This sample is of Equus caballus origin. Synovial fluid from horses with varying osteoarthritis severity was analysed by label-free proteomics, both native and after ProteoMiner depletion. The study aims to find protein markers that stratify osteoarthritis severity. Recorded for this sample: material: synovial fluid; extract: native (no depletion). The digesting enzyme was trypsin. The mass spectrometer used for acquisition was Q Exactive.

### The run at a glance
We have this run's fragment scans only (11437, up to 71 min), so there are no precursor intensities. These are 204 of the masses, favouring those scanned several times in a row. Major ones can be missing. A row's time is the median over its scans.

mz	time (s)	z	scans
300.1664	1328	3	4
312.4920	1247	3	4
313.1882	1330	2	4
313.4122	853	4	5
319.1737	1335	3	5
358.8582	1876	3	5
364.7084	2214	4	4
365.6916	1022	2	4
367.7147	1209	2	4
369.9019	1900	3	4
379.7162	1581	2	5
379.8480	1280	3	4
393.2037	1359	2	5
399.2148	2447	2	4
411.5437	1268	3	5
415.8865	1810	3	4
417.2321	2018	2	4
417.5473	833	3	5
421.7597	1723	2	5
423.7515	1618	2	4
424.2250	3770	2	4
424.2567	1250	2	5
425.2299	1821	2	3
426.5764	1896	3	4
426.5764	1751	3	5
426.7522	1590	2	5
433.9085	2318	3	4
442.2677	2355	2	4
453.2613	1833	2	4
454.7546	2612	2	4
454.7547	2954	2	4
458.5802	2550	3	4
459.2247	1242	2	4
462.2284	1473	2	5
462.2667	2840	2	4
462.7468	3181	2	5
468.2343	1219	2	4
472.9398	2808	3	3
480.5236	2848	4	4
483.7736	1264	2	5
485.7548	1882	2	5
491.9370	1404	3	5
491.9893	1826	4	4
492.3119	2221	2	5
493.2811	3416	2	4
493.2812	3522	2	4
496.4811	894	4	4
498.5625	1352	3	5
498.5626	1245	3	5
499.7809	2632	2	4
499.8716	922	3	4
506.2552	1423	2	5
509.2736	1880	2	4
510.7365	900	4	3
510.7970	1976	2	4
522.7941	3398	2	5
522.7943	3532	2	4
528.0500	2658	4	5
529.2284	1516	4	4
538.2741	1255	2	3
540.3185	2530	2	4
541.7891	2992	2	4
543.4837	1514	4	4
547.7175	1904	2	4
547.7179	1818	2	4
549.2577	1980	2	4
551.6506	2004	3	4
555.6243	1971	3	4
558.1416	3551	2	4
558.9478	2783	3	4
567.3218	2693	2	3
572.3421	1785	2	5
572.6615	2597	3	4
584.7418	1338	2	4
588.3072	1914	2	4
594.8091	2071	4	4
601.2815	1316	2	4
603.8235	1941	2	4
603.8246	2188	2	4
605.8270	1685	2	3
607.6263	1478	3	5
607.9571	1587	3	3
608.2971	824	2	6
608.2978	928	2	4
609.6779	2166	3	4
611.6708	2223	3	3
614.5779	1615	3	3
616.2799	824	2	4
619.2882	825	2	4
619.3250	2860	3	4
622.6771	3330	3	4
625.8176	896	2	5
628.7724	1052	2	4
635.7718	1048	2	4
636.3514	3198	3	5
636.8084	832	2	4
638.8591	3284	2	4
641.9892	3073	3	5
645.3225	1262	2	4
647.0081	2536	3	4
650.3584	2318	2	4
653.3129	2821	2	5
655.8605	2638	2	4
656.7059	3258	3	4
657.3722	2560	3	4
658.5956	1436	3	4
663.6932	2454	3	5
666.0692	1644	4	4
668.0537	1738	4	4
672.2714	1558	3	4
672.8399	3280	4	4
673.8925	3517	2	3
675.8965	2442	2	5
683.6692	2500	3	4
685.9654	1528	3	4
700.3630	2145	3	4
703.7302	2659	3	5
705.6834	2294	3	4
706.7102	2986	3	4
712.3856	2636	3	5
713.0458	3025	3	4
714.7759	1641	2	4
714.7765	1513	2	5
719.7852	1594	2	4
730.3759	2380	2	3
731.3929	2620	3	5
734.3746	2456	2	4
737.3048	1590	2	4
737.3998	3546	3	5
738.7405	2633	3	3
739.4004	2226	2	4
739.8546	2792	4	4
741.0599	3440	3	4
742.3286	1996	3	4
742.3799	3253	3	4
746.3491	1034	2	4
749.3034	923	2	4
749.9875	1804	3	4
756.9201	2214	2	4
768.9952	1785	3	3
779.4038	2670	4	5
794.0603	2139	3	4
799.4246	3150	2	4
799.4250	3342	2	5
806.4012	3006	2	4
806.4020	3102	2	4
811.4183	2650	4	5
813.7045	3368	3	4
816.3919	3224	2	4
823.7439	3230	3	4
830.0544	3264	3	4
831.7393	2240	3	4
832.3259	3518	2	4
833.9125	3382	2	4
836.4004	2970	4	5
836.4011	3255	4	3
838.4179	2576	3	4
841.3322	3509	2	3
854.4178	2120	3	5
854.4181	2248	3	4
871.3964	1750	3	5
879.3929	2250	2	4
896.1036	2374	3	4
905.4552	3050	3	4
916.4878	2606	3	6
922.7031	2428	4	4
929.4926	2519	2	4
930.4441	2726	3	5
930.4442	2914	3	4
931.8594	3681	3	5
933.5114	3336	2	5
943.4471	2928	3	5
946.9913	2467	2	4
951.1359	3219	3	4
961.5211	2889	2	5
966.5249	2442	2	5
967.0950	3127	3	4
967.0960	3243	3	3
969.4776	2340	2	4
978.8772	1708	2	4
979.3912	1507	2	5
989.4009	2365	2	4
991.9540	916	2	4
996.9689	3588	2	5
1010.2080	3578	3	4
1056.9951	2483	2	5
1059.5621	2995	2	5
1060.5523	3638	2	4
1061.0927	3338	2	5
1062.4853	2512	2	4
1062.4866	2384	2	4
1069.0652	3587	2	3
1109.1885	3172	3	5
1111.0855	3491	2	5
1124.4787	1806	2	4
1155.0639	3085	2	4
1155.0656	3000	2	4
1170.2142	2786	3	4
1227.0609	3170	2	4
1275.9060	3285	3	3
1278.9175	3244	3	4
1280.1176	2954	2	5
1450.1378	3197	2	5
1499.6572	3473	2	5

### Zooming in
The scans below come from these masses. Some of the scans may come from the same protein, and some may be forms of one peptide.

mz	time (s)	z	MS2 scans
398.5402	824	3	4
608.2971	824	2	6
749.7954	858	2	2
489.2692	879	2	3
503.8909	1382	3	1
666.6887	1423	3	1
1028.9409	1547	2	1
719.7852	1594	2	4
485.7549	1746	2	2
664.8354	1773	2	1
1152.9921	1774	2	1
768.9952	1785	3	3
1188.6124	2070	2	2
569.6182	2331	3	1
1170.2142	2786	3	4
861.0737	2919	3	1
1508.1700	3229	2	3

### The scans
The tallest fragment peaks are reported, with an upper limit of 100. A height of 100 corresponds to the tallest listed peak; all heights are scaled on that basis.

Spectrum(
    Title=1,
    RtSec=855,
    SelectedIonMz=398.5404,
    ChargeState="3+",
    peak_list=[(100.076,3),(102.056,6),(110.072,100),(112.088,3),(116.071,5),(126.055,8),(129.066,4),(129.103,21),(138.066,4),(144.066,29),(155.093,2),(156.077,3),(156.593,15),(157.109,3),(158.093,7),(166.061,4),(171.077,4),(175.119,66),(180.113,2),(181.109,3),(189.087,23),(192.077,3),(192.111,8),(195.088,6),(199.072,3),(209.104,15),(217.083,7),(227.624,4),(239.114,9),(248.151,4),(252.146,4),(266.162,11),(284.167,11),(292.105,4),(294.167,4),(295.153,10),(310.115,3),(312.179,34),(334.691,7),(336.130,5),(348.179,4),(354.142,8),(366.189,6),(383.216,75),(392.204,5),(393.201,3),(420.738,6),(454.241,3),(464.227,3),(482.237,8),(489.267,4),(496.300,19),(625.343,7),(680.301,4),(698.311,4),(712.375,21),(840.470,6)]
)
Candidate peptides:
1. DTHKSEIAHR, probability 0.99
Source protein: Albumin (ALB, P35747)
What each peak is:
ion	m/z
H immonium	110.072
y3	383.216
y1	175.119
y2	312.179
a2	189.087
y6	712.375
y4	496.300
y2^2	156.593
int(AH)	209.104
int(HK)	266.162
y2-17	295.153
int(TH)	239.114
b4	482.237
y3^2	192.111
b3	354.142
y1-17	158.093
y5	625.343
b2	217.083
y3-17	366.189
E immonium	102.056
y7^2	420.738
y7	840.470
b3-18	336.130
b6-18	680.301
y8^2	489.267
y2-18	294.167
y6-17^2	348.179
b6	698.311
b4-18	464.227
int(AH-28)	181.109
y1-18	157.109
b2-18	199.072
a4	454.241
R-17 immonium	112.088

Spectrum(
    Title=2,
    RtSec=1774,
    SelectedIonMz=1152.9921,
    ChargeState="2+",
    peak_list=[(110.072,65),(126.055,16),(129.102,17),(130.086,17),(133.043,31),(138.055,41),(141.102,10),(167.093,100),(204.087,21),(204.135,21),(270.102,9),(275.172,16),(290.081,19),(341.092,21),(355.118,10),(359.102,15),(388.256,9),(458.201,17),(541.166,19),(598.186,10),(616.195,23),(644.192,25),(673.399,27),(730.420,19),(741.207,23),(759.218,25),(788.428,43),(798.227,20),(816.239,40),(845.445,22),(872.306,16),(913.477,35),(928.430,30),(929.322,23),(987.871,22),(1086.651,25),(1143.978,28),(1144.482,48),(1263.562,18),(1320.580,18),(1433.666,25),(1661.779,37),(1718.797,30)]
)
Candidate peptides: unassigned

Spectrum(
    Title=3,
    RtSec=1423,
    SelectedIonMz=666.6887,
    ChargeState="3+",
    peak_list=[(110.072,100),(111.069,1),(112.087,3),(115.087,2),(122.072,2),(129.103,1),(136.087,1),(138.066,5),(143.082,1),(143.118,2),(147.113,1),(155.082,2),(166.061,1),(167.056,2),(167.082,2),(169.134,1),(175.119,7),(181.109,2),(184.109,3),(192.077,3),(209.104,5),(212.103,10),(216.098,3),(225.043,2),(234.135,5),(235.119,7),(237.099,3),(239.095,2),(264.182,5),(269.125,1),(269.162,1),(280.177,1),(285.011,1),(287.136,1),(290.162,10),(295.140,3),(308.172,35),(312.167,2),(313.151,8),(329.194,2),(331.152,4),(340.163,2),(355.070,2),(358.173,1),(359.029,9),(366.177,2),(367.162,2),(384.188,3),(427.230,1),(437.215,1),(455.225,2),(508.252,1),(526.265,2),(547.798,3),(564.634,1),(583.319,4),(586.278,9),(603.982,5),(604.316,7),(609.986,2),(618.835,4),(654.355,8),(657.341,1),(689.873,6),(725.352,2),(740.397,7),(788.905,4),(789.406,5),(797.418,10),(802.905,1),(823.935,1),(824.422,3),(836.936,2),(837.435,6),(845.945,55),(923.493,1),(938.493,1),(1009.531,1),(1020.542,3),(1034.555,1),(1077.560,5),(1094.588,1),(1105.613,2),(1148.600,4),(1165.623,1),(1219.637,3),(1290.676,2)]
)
Candidate peptides:
1. VAHPNTAAAAGPVVRPC[Carbamidomethyl]PGR, probability 0.99
Source protein: Alpha-2-HS-glycoprotein (AHSG, A0A5F5Q0V8)
What each peak is:
ion	m/z
H immonium	110.072
y17^2	845.945
b3	308.172
int(PN)	212.103
y16^2	797.418
b3-18	290.162
y5	586.278
y13^2	654.355
int(PNT)	313.151
y15^2	740.397
int(HP)	235.119
y1	175.119
y14^2	689.873
y17-17^2	837.435
int(AH)	209.104
y10-17	1077.560
y16-17^2 iso1	789.406
y12^2	618.835
y16-17^2	788.905
y11-17	1148.600
y11^2	583.319
y7-17	824.422
R-17 immonium	112.087
int(PNT-18)	295.140
int(PNTA)	384.188
y9-17	1020.542
y12-17	1219.637
y10^2	547.798
int(PN-28)	184.109
int(NT)	216.098
int(AH-28)	181.109
y3-17	312.167
y17-18^2	836.936
y18^3	609.986
a2	143.118
y6-17	725.352
y3	329.194
y13-17	1290.676
int(PNTAA)	455.225
int(GP)	155.082
int(AA-28)	115.087
int(PNTAAA)	526.265
int(NTA-18)	269.125
y10	1094.588
a3	280.177
int(NTA)	287.136
int(AA)	143.082
y11	1165.623
y8-17	923.493
int(NTAA)	358.173

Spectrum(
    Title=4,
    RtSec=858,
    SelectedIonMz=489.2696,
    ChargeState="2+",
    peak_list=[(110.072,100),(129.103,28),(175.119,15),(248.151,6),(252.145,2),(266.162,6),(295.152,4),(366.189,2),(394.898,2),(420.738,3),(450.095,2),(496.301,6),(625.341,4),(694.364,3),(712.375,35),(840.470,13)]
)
Against scan 1, the neutral mass is about 216.07 Da lighter. Shared peaks include that scan's y1, y4, y5, y6, y7 and y7^2. Shifted by that mass: scan 1's b4 to 266.162 (b2 here).
Candidate peptides:
1. HKSEIAHR, probability 0.99
Source protein: Albumin (ALB, P35747)
What each peak is:
ion	m/z
H immonium	110.072
y6	712.375
y1	175.119
y7	840.470
b2	266.162
b2-18	248.151
y4	496.301
y2-17	295.152
y5	625.341
y6-18	694.364
y7^2	420.738
y3-17	366.189

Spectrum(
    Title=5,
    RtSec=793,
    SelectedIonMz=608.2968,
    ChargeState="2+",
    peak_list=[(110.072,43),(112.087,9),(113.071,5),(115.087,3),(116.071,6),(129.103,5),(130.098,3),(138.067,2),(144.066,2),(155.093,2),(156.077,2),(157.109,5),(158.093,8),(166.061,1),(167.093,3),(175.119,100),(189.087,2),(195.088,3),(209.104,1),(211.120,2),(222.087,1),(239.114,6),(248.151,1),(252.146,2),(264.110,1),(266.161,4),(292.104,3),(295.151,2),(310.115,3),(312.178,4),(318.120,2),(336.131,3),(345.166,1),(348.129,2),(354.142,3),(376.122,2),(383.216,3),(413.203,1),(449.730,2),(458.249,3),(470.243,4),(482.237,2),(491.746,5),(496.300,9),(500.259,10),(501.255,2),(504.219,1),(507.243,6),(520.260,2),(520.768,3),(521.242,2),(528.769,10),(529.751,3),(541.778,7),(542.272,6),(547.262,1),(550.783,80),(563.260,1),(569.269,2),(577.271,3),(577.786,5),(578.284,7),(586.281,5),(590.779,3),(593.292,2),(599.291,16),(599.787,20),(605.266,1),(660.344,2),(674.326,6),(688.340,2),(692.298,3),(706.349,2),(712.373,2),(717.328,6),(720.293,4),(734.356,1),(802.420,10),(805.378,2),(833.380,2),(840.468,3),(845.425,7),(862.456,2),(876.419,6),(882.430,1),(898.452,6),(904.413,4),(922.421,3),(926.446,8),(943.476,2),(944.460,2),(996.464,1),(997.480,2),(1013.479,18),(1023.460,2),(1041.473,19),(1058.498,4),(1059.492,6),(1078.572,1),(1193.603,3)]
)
Candidate peptides: unidentified

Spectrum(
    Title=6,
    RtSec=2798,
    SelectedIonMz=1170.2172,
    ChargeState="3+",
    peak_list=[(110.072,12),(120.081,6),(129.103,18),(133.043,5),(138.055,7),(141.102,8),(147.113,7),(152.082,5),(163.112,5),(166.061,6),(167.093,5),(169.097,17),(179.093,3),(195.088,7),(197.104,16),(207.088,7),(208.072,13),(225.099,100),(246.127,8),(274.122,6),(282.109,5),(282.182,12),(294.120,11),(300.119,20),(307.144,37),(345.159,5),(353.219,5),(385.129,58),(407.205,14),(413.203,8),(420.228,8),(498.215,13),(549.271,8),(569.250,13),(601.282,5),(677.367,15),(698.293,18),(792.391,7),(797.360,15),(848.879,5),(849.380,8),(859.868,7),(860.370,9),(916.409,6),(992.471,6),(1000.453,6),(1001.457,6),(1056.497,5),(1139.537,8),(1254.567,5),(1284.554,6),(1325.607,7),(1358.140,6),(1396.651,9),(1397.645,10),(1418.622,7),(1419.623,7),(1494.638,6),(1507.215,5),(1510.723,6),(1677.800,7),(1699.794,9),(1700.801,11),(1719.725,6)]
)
Candidate peptides:
1. SHC[Carbamidomethyl]IAEVKEDDLPSDLPALAADFAEDKEIC[Carbamidomethyl]K plus a sodium ion in place of a proton (+21.982 Da), site not determined, probability 0.90
Source protein: Albumin (ALB, P35747)
What each peak is:
ion	m/z
b2	225.099
b3	385.129
y2	307.144
b6	698.293
y1-18	129.103
int(PA)	169.097
a2	197.104
b7	797.360
y5	677.367
b4	498.215
b5	569.250
int(LPA)	282.182
H immonium	110.072
b12	1397.645
y12	1396.651
b15^2 iso1	860.370
y4	549.271
y3	420.228
int(PA-28)	141.102
int(C[Carbamidomethyl]I-28)	246.127
int(DLPS)	413.203
y9	1139.537
b15^2	859.868
y11	1325.607
y15	1677.800
y6	792.391
b2-18	207.088
y1	147.113
int(C[Carbamidomethyl]I)	274.122
b18^2	1000.453
F immonium	120.081
b16^2	916.409
b11	1284.554
y8	992.471
y10	1254.567
int(PALA)	353.219
y19^2	1056.497
int(C[Carbamidomethyl]IA)	345.159
C(cam) immonium	133.043

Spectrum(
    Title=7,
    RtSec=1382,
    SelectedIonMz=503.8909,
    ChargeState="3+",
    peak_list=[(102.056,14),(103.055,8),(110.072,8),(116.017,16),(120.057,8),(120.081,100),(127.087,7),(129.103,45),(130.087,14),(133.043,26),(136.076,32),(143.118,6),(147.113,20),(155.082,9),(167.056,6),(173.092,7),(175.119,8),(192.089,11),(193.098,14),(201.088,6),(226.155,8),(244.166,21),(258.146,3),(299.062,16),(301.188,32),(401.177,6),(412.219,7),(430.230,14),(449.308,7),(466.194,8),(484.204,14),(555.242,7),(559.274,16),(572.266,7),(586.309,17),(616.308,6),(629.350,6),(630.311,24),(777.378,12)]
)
Candidate peptides:
1. EDKEAC[Carbamidomethyl]FAEEGPK, probability 0.99
Source protein: Albumin (ALB, P35747)
What each peak is:
ion	m/z
F immonium	120.081
y1-18	129.103
y3	301.188
C(cam) immonium	133.043
y6	630.311
y2	244.166
y1	147.113
y5	559.274
b4-18	484.204
a1	102.056
y1-17	130.087
y4	430.230
y7	777.378
int(GP)	155.082
y2-18	226.155
int(EA-28)	173.092
b5-18	555.242
y4-18	412.219
int(GP-28)	127.087
int(EA)	201.088
int(KE)	258.146

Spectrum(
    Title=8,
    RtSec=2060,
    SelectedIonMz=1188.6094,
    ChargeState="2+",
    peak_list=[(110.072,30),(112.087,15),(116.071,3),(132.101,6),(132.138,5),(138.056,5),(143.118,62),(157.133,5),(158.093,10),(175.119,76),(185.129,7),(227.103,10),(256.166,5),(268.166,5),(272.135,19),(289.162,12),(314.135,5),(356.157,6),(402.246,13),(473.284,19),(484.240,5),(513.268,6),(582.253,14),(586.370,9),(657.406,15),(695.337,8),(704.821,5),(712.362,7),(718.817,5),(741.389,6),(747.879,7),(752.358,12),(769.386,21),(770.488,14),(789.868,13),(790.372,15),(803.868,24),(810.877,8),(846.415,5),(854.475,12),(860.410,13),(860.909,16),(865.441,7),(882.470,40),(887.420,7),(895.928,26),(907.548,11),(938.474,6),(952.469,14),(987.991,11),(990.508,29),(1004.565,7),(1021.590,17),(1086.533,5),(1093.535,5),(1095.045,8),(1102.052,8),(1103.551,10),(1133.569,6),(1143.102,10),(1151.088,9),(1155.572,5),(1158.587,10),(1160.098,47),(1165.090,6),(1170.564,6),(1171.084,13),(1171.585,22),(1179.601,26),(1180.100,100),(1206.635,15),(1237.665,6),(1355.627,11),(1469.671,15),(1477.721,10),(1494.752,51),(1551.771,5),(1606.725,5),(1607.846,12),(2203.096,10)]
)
Candidate peptides:
1. [Carbamidomethyl]-LPESERLPC[Carbamidomethyl]SENHLALALNR, probability 0.85
Source protein: Albumin (ALB, P35747)
What each peak is:
ion	m/z
prec-17^2	1180.100
y1	175.119
a1	143.118
y13	1494.752
b7	882.470
H immonium	110.072
y17^2	990.508
b15^2	895.928
prec-18^2	1179.601
b13^2	803.868
b6	769.386
y4	473.284
y2-17	272.135
y9	1021.590
b14^2 iso1	860.909
y6	657.406
b12	1469.671
R-17 immonium	112.087
b16^2	952.469
y7	770.488
b14^2	860.410
y3	402.246
a7	854.475
b6-17	752.358
y2	289.162
y14	1607.846
y8	907.548
b11	1355.627
b17^2	987.991
y1-17	158.093
y13-17	1477.721
int(PE)	227.103
y19^2	1103.551
y5	586.370
y19-17^2	1095.045
b7-17	865.441
y13^2	747.879
int(PESERL)	712.362
int(LA)	185.129
y9-17	1004.565
b15-17^2	887.420
y16-17^2	938.474
a6	741.389
y11	1237.665
b13	1606.725
int(PES)	314.135
int(ALA)	256.166
b2	268.166
int(LA-28)	157.133
b4	484.240

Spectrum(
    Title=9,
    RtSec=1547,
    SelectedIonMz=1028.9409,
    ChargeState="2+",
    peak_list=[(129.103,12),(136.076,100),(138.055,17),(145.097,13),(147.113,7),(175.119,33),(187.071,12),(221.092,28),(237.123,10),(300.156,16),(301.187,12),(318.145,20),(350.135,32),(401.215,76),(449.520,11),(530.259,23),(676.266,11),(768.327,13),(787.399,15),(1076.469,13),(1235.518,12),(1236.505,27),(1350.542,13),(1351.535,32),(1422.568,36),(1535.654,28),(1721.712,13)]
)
Candidate peptides:
1. ATYGELADC[Carbamidomethyl]C[Carbamidomethyl]EKQ[Deamidated]EPER, probability 0.98
Source protein: Albumin (ALB, P35747)
What each peak is:
ion	m/z
Y immonium	136.076
y3	401.215
y11	1422.568
y1	175.119
int(YGE)	350.135
y10	1351.535
int(YG)	221.092
y12	1535.654
y9	1236.505
y4	530.259
b3-18	318.145
int(GEL)	300.156
y6	787.399
y14	1721.712
a2	145.097
y12^2	768.327
y8	1076.469
int(GE)	187.071
y10^2	676.266

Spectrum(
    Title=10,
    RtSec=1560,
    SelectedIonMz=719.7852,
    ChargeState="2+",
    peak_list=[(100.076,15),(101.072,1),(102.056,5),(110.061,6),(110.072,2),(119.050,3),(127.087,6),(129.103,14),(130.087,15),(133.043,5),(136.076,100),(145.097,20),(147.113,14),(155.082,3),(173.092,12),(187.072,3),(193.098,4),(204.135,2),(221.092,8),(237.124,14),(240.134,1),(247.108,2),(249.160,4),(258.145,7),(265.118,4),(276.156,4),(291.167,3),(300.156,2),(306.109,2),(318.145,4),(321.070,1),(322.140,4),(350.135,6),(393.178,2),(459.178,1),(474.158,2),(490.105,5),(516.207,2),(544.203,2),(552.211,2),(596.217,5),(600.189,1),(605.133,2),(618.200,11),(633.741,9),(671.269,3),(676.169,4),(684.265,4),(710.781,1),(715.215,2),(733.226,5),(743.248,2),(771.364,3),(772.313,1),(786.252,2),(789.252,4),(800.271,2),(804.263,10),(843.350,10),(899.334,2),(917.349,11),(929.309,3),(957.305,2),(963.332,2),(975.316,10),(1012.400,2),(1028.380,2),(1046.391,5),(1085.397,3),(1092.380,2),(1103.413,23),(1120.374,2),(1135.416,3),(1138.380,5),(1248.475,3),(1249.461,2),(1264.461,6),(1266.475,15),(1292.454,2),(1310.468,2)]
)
Relative to scan 9, the neutral mass is about 618.31 Da lighter. Moved by the same mass, divided by the ion's charge: scan 9's y10 to 733.226 (y5 here), y11 to 804.263 (y6 here), y12 to 917.349 (y7 here), y12^2 to 459.178 (y7^2 here), y14 to 1103.413 (y9 here).
Candidate peptides:
1. ATYGELADC[Carbamidomethyl]C[Carbamidomethyl]EK with a sodium ion in place of a proton (+21.982 Da) (unlocalised), probability 0.90
Source protein: Albumin (ALB, P35747)
What each peak is:
ion	m/z
Y immonium	136.076
y9	1103.413
a2	145.097
y1-17	130.087
y10	1266.475
y1	147.113
y1-18	129.103
int(TY-28)	237.124
b2	173.092
y7	917.349
y6	804.263
b8	843.350
y10^2	633.741
int(YG)	221.092
y2-18	258.145
int(YGE)	350.135
a11	1264.461
y8	1046.391
E immonium	102.056
C(cam) immonium	133.043
y5	733.226
y4	596.217
y11^2	684.265
b3-18	318.145
int(TY)	265.118
int(YG-28)	193.098
int(TYG)	322.140
y2	276.156
int(GE)	187.072
y9-18	1085.397
b2-18	155.082
y10-18	1248.475
y7-18	899.334
y9^2	552.211
b4	393.178
y8-18	1028.380
b11	1292.454
int(GEL)	300.156
int(TY-18)	247.108
y6-18	786.252
y5-18	715.215
prec-18^2	710.781
int(C[Carbamidomethyl]C[Carbamidomethyl])	321.070
y7^2	459.178

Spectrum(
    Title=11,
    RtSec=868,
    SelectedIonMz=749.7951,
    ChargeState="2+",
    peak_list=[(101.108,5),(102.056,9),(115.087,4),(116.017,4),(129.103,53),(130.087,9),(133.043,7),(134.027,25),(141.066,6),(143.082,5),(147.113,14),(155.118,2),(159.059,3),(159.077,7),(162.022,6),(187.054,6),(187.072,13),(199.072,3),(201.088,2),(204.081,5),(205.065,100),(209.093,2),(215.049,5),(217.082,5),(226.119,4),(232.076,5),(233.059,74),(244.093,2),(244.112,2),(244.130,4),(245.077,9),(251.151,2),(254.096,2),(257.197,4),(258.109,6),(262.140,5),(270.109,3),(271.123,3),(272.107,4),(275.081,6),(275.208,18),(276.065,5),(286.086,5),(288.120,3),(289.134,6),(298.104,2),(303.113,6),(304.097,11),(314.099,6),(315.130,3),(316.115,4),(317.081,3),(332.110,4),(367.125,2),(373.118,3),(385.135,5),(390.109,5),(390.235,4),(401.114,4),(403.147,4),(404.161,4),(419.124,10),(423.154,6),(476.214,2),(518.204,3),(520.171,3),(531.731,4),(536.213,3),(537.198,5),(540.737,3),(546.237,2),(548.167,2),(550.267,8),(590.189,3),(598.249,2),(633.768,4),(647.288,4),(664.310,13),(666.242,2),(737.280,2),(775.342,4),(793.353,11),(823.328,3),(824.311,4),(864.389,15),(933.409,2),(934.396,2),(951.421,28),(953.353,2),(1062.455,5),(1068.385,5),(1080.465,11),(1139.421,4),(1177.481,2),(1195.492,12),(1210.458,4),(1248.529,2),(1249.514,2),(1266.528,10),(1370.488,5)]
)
Candidate peptides:
1. KC[Carbamidomethyl]AADESAEN[Deamidated]C[Carbamidomethyl]DK, probability 0.90
Source protein: Albumin (ALB, P35747)
What each peak is:
ion	m/z
y1-18	129.103
y1	147.113
E immonium	102.056
y1-17	130.087
C(cam) immonium	133.043
b2	289.134
a1	101.108
y2	262.140
y12	1370.488
y9	1068.385
y4	537.198
b2-17	272.107
y11	1210.458
y3-18	404.161
y10	1139.421
y7	824.311
y2-18	244.130
b2-18	271.123
y4-17	520.171
y8	953.353
y6	737.280
b5	546.237
y5	666.242

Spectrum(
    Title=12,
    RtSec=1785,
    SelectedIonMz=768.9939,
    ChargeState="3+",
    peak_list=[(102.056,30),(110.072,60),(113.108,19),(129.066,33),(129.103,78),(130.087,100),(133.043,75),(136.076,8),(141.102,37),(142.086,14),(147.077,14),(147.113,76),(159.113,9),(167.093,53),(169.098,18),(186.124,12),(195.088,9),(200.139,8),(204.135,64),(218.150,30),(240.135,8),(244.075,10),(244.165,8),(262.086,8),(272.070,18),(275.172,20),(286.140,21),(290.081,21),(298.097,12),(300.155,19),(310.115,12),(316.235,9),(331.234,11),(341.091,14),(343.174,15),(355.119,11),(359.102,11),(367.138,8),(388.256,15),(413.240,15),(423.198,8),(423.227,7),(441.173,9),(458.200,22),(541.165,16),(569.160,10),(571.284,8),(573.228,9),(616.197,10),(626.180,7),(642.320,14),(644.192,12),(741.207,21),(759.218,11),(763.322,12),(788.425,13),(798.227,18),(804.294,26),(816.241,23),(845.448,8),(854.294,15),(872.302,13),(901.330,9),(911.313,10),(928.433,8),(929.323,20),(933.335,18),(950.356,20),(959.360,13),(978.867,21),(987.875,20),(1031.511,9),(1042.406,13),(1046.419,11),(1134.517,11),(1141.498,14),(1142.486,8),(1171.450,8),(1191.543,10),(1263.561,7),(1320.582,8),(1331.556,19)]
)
Candidate peptides:
1. EC[Carbamidomethyl]C[Carbamidomethyl]HGDLLEC[Carbamidomethyl]ADD[Carbamidomethyl]RADLAK, probability 0.20
2. EC[Carbamidomethyl]C[Carbamidomethyl]HGDLLEC[Carbamidomethyl]ADDRAD[Carbamidomethyl]LAK, probability 0.20
3. EC[Carbamidomethyl]C[Carbamidomethyl]HGD[Carbamidomethyl]LLEC[Carbamidomethyl]ADDRADLAK, probability 0.15
4. EC[Carbamidomethyl]C[Carbamidomethyl]H[Carbamidomethyl]GDLLEC[Carbamidomethyl]ADDRADLAK, probability 0.05
Source protein: Albumin (ALB, P35747), if the peptide is right
What each peak is under the best match:
ion	m/z
y1-17	130.087
y1-18	129.103
y1	147.113
C(cam) immonium	133.043
H immonium	110.072
a1	102.056
y2	218.150
b6-18	741.207
int(GDL)	286.140
b2	290.081
b16-18^2	978.867
b16^2	987.875
int(ADL)	300.155
b2-18	272.070
int(RAD)	343.174
b7-18	854.294
b7	872.302
int(HGD)	310.115
prec-17^3	763.322
b5	644.192
y3	331.234
int(C[Carbamidomethyl]HG)	355.119
b6	759.218
y10	1191.543
b4-18	569.160
a5	616.197
y9	1031.511
y7	845.448
a2	262.086
int(HGDL)	423.198
y11	1320.582
y2-18	200.139
y16^2	928.433
b5-18	626.180
y7^2	423.227

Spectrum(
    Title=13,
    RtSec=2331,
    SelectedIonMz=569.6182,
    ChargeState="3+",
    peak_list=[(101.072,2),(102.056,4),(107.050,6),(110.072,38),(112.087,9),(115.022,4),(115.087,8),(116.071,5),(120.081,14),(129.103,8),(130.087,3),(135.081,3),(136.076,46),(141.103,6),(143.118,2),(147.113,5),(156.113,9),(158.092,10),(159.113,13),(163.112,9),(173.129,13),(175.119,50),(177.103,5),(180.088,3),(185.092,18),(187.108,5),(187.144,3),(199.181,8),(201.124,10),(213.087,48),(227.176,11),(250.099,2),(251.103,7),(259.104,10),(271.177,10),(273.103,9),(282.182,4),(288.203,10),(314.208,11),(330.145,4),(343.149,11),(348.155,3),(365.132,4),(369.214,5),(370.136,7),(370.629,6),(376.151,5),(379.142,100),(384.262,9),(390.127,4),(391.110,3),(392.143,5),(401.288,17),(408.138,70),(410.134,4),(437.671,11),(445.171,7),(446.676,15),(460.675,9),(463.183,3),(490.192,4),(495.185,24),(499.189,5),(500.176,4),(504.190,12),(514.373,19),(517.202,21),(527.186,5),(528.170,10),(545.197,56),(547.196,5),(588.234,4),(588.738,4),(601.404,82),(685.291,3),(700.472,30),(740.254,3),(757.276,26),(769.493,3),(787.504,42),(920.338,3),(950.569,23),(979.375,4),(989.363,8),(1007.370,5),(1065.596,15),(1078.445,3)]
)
Candidate peptides: no peptide assigned

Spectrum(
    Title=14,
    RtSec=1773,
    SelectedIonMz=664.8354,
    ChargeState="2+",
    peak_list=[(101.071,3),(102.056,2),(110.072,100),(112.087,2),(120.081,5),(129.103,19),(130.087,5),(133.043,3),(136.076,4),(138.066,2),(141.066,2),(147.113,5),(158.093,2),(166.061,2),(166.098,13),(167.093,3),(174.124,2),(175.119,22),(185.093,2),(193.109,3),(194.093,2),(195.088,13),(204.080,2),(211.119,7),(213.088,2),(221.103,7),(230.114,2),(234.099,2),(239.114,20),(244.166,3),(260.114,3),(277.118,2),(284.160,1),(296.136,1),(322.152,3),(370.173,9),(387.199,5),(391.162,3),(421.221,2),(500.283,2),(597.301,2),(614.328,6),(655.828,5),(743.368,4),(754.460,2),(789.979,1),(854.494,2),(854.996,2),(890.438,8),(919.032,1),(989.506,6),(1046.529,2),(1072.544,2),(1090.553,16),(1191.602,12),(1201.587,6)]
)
Candidate peptides:
1. HTTVFENLPDR, probability 0.99
Source protein: Transferrin (TF, F6PKE1)
What each peak is:
ion	m/z
H immonium	110.072
y1	175.119
b2	239.114
y9	1090.553
y10	1191.602
y3-17	370.173
y7	890.438
a2	211.119
b2-18	221.103
y5	614.328
y8	989.506
prec-18^2	655.828
F immonium	120.081
y3	387.199
y6	743.368
int(FEN)	391.162
b3-18	322.152
R-17 immonium	112.087
y4	500.283
int(FE)	277.118
y9-18	1072.544
int(PD)	213.088
int(PD-28)	185.093
E immonium	102.056
y1-17	158.093
y5-17	597.301
b4-18	421.221

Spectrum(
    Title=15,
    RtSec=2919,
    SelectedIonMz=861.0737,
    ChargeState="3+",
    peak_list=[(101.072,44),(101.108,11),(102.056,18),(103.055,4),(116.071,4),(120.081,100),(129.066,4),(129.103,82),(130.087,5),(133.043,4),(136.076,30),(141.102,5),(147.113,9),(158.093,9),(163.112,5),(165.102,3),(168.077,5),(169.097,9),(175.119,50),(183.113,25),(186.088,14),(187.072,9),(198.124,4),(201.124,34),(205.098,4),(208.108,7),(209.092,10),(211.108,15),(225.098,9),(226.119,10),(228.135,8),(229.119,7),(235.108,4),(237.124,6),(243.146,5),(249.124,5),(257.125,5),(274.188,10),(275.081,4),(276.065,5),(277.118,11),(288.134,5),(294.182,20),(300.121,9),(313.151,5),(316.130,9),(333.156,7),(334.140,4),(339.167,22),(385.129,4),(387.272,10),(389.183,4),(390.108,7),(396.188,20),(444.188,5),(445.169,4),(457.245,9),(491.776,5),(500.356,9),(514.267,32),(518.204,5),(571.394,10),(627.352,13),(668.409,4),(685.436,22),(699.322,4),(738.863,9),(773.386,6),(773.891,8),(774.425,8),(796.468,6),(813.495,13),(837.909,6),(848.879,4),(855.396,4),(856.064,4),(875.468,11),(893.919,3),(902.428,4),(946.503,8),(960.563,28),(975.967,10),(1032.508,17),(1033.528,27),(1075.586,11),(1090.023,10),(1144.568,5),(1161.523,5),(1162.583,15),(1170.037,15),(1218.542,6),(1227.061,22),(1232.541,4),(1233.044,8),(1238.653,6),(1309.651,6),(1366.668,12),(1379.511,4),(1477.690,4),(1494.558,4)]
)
Candidate peptides:
1. KNC[Carbamidomethyl]DLFEEVGEYDFQNALIVR with a sodium ion in place of a proton (+21.982 Da) (unlocalised), probability 0.90
Source protein: Albumin (ALB, P35747)
What each peak is:
ion	m/z
F immonium	120.081
y1	175.119
Q immonium	101.072
Y immonium	136.076
y8	960.563
y6	685.436
y20^2	1227.061
E immonium	102.056
y17^2	1032.508
y19^2	1170.037
y7	813.495
a1	101.108
y9	1075.586
y5	571.394
y3	387.272
y2	274.188
y16^2	975.967
b2-17	226.119
y18^2	1090.023
y1-17	158.093
y4	500.356
y13^2 iso1	773.891
int(NC[Carbamidomethyl]D)	390.108
y20-17^2	1218.542
y13^2	773.386
y14^2	837.909
y10	1238.653
y7-17	796.468
b4	518.204
b2	243.146
y19-17^2	1161.523
C(cam) immonium	133.043
prec-17^3	855.396
y15^2	902.428
y6-17	668.409
y15-17^2	893.919

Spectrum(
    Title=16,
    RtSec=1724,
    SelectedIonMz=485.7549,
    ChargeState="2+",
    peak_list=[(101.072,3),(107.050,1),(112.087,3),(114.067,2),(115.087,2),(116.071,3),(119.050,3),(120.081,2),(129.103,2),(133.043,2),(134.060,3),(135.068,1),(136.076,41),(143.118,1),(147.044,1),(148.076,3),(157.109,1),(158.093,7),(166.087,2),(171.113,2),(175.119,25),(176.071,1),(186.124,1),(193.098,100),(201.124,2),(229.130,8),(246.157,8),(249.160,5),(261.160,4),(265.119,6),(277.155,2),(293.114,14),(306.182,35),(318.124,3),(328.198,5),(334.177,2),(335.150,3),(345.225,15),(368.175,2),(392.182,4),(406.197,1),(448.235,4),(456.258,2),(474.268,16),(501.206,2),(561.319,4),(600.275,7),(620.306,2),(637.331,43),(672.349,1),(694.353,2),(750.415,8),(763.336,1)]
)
Candidate peptides: none found

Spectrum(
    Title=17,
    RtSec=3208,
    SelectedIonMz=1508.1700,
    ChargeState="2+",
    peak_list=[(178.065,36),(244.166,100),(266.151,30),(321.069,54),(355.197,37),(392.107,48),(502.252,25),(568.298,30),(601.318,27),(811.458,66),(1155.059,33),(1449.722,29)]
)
Candidate peptides:
1. C[Carbamidomethyl]C[Carbamidomethyl]AEADPPAC[Carbamidomethyl]YATVFDQFTPLVEEPK, probability 0.90
Source protein: a variant or close relative of Albumin (ALB, P35747)
What each peak is:
ion	m/z
y2	244.166
y7	811.458
b2	321.069
b3	392.107
y3-18	355.197
y20^2	1155.059
int(PLVEE)	568.298
int(PPA)	266.151
y12	1449.722
y5	601.318
y4	502.252

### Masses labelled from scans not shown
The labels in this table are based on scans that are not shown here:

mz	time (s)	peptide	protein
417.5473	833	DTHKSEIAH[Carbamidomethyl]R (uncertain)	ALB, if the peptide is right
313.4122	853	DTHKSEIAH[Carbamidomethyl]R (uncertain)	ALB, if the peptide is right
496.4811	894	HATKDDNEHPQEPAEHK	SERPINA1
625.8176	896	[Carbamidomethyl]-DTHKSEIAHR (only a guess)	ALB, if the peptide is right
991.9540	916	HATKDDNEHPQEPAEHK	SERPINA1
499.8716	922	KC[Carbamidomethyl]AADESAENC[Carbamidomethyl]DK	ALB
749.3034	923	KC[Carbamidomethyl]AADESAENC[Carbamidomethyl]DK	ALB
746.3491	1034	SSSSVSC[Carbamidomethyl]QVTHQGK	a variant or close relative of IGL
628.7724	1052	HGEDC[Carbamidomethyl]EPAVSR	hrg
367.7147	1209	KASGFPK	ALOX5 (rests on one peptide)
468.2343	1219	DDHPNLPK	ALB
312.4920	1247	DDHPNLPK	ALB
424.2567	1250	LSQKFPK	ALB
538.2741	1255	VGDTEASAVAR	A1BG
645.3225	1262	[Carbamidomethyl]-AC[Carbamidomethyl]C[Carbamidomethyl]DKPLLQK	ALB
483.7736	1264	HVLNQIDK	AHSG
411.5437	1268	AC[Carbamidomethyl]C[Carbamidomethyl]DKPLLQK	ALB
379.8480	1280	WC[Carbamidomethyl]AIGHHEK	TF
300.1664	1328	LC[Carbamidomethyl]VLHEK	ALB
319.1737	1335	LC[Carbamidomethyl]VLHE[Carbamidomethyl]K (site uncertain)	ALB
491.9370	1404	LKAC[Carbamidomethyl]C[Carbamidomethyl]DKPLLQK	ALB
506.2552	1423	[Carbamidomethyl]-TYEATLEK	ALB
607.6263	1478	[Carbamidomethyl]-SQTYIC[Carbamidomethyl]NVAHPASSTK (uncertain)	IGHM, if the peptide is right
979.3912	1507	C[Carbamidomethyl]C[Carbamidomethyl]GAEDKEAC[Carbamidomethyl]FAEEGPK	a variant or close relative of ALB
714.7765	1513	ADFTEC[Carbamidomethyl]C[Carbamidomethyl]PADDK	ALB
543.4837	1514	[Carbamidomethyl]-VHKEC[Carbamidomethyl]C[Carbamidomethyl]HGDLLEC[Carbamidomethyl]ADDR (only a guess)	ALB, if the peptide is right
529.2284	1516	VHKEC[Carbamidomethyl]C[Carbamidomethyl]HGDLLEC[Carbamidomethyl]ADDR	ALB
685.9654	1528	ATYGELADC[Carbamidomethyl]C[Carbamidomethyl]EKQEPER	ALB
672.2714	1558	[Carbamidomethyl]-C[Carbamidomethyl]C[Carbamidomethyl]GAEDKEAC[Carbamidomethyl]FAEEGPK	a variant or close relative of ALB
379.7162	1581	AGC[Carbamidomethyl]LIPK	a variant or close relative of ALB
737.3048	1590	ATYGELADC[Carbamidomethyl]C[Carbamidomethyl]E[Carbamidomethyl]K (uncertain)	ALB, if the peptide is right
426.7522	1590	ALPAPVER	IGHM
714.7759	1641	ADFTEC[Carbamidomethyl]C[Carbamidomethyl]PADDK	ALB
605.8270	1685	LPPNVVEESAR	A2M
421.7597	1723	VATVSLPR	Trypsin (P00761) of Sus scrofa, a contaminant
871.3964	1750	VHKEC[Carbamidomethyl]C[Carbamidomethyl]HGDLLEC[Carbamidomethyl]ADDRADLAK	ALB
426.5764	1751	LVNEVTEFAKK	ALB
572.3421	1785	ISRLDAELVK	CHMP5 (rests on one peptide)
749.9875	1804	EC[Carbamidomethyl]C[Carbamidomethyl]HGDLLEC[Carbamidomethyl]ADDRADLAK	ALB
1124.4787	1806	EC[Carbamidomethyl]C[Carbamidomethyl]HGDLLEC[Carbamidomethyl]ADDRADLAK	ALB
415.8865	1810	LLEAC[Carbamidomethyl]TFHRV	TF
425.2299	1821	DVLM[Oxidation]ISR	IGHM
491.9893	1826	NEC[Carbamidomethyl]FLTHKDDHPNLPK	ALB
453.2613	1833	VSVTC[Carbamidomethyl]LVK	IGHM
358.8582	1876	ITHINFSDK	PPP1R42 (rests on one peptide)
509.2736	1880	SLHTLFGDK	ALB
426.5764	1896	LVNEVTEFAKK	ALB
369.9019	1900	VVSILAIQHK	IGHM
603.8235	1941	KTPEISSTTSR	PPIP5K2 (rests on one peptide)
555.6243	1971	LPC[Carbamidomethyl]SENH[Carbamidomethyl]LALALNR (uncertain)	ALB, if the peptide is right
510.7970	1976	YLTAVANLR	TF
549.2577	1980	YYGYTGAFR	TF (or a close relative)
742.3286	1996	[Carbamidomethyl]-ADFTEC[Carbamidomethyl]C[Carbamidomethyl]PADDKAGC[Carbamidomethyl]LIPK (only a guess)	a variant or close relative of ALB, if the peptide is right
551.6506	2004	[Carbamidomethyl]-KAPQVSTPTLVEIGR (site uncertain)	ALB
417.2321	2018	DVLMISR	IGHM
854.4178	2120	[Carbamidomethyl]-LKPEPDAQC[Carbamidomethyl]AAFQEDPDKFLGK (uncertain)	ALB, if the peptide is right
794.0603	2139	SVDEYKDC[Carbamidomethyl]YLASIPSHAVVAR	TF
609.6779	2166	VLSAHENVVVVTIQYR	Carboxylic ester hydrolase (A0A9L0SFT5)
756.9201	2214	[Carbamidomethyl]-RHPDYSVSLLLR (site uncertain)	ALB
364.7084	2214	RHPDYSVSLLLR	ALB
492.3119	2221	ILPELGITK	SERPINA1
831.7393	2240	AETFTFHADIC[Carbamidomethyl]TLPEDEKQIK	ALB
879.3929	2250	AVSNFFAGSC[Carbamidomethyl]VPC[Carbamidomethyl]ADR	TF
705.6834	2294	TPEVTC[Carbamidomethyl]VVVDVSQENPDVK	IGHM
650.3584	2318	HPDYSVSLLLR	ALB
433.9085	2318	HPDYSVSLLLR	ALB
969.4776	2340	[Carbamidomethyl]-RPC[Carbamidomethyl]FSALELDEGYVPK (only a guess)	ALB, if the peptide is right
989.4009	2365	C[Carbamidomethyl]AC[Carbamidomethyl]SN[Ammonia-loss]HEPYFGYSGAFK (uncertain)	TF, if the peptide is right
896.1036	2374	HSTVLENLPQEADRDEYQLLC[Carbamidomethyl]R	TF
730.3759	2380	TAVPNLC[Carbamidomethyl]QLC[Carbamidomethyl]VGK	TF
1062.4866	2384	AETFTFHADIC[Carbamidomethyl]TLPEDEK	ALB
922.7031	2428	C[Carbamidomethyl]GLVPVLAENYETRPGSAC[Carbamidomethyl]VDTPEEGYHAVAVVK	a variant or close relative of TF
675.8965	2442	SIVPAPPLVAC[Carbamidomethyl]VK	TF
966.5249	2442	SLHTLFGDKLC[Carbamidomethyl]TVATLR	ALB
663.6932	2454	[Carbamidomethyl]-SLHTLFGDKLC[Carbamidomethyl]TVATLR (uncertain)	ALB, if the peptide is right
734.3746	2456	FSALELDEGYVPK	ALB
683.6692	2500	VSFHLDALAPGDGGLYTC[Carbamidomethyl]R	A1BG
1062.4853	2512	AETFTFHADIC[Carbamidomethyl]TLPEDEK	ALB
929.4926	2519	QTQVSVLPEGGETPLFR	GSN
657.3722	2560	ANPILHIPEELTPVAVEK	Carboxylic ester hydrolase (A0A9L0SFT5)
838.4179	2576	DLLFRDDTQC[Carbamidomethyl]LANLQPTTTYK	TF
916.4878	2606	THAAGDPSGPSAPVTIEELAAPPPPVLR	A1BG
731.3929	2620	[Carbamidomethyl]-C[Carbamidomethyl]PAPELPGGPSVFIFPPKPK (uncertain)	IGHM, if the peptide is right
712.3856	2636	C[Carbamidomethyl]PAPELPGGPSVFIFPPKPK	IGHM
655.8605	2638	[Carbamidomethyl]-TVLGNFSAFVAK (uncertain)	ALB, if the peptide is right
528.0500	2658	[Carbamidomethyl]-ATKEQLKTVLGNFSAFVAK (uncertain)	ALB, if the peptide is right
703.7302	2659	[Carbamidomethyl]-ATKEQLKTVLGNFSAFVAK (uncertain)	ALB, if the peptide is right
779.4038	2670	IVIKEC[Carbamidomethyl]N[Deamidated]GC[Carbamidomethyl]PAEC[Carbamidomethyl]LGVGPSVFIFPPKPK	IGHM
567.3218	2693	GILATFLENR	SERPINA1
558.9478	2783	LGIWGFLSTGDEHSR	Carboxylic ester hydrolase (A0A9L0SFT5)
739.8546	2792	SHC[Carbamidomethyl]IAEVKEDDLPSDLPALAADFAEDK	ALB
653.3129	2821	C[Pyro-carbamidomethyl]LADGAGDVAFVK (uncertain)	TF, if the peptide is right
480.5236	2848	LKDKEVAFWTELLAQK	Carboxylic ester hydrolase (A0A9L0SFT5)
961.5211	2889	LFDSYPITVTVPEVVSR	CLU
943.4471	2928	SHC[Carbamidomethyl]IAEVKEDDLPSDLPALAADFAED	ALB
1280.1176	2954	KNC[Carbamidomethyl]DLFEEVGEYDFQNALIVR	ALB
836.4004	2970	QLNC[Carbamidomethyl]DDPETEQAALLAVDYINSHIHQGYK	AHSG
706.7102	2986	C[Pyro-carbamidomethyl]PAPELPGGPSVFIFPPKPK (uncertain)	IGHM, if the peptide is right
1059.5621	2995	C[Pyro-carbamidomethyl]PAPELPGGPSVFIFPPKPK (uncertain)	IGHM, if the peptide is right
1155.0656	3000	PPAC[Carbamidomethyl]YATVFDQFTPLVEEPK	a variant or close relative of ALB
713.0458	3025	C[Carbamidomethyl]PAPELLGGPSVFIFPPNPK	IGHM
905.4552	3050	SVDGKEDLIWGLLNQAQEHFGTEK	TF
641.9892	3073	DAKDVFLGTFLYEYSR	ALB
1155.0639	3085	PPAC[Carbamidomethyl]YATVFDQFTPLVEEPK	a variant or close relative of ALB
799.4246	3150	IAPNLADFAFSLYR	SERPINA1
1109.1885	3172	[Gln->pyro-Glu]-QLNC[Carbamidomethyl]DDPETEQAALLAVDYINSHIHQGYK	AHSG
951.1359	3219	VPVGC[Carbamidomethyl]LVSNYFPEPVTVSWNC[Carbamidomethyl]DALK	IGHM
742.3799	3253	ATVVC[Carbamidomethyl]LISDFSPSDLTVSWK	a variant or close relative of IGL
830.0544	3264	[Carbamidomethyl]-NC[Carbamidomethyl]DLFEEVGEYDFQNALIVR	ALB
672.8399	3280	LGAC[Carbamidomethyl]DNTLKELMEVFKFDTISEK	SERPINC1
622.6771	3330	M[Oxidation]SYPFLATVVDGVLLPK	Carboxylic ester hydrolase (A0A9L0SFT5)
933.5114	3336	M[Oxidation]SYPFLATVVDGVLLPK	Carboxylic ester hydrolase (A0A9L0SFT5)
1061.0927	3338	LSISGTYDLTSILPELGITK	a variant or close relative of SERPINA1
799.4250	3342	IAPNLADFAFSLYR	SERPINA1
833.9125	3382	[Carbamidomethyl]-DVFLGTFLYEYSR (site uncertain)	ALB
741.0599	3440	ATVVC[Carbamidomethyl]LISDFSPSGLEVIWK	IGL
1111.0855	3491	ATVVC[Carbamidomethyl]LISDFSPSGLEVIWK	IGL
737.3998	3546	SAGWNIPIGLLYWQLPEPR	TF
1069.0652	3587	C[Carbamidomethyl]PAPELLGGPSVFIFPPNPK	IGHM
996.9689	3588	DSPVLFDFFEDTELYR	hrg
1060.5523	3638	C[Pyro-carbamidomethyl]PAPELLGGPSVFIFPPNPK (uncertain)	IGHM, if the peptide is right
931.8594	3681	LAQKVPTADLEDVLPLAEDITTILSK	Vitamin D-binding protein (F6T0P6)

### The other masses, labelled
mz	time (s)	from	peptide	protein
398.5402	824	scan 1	DTHKSEIAHR	ALB
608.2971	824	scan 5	unlabelled	-
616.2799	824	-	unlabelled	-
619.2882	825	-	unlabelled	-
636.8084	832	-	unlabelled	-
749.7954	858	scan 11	KC[Carbamidomethyl]AADESAEN[Deamidated]C[Carbamidomethyl]DK	ALB
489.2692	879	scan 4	HKSEIAHR	ALB
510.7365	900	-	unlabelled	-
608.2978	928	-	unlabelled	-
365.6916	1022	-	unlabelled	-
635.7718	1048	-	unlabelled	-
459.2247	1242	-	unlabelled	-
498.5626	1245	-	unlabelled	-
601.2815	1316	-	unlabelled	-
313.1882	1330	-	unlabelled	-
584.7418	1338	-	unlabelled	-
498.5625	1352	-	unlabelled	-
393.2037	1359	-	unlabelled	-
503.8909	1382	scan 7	EDKEAC[Carbamidomethyl]FAEEGPK	ALB
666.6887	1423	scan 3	VAHPNTAAAAGPVVRPC[Carbamidomethyl]PGR	AHSG
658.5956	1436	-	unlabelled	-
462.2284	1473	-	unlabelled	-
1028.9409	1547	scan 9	ATYGELADC[Carbamidomethyl]C[Carbamidomethyl]EKQ[Deamidated]EPER	ALB
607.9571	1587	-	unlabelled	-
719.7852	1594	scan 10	ATYGELADC[Carbamidomethyl]C[Carbamidomethyl]EK plus a sodium ion in place of a proton (+21.982 Da), site not determined	ALB
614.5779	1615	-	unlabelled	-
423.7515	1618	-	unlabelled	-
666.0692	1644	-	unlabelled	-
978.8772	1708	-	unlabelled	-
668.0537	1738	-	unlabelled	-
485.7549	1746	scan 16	unlabelled	-
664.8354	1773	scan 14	HTTVFENLPDR	Transferrin (F6PKE1)
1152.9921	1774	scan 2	unlabelled	-
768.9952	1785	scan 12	EC[Carbamidomethyl]C[Carbamidomethyl]HGDLLEC[Carbamidomethyl]ADD[Carbamidomethyl]RADLAK (only a guess)	ALB, if the peptide is right
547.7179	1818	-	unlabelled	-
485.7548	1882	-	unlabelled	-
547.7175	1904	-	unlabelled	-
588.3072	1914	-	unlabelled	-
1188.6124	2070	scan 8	[Carbamidomethyl]-LPESERLPC[Carbamidomethyl]SENHLALALNR	ALB
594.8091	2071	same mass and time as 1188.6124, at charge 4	[Carbamidomethyl]-LPESERLPC[Carbamidomethyl]SENHLALALNR	ALB
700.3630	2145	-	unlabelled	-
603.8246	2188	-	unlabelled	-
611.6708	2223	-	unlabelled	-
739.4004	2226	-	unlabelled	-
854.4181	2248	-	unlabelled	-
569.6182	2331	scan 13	unlabelled	-
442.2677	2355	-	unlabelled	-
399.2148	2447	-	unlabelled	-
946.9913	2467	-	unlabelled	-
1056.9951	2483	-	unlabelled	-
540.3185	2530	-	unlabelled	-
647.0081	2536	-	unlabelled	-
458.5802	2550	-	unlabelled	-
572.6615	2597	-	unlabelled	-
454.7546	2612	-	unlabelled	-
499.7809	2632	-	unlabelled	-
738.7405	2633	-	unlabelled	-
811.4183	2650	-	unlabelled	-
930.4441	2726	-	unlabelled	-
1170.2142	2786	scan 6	SHC[Carbamidomethyl]IAEVKEDDLPSDLPALAADFAEDKEIC[Carbamidomethyl]K + a sodium ion in place of a proton (+21.982 Da) (site open)	ALB
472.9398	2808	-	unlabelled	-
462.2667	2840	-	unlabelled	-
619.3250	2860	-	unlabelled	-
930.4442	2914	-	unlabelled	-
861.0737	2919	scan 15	KNC[Carbamidomethyl]DLFEEVGEYDFQNALIVR with a sodium ion in place of a proton (+21.982 Da); the site is not settled	ALB
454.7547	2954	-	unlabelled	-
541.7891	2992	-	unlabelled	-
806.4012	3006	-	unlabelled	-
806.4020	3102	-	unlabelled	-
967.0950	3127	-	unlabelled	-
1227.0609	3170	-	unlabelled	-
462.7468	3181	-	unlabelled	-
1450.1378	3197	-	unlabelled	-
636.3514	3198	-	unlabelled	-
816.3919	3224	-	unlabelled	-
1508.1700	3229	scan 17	C[Carbamidomethyl]C[Carbamidomethyl]AEADPPAC[Carbamidomethyl]YATVFDQFTPLVEEPK	a variant or close relative of ALB
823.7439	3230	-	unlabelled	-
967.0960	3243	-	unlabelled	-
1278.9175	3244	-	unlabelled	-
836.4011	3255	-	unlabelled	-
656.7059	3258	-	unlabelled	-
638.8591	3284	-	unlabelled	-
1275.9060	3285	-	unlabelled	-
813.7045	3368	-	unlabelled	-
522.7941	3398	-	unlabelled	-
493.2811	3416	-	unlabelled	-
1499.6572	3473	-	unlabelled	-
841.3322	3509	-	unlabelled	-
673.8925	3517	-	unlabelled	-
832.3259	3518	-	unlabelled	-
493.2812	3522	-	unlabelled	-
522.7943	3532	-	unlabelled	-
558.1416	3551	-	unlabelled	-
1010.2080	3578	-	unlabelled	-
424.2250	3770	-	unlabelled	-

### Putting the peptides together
- Scans 1, 4, 6, 7, 8, 9, 10, 11, 15 and 17: 10 peptides of Albumin (ALB, P35747) or of its close relatives. Scan 12 may belong here too.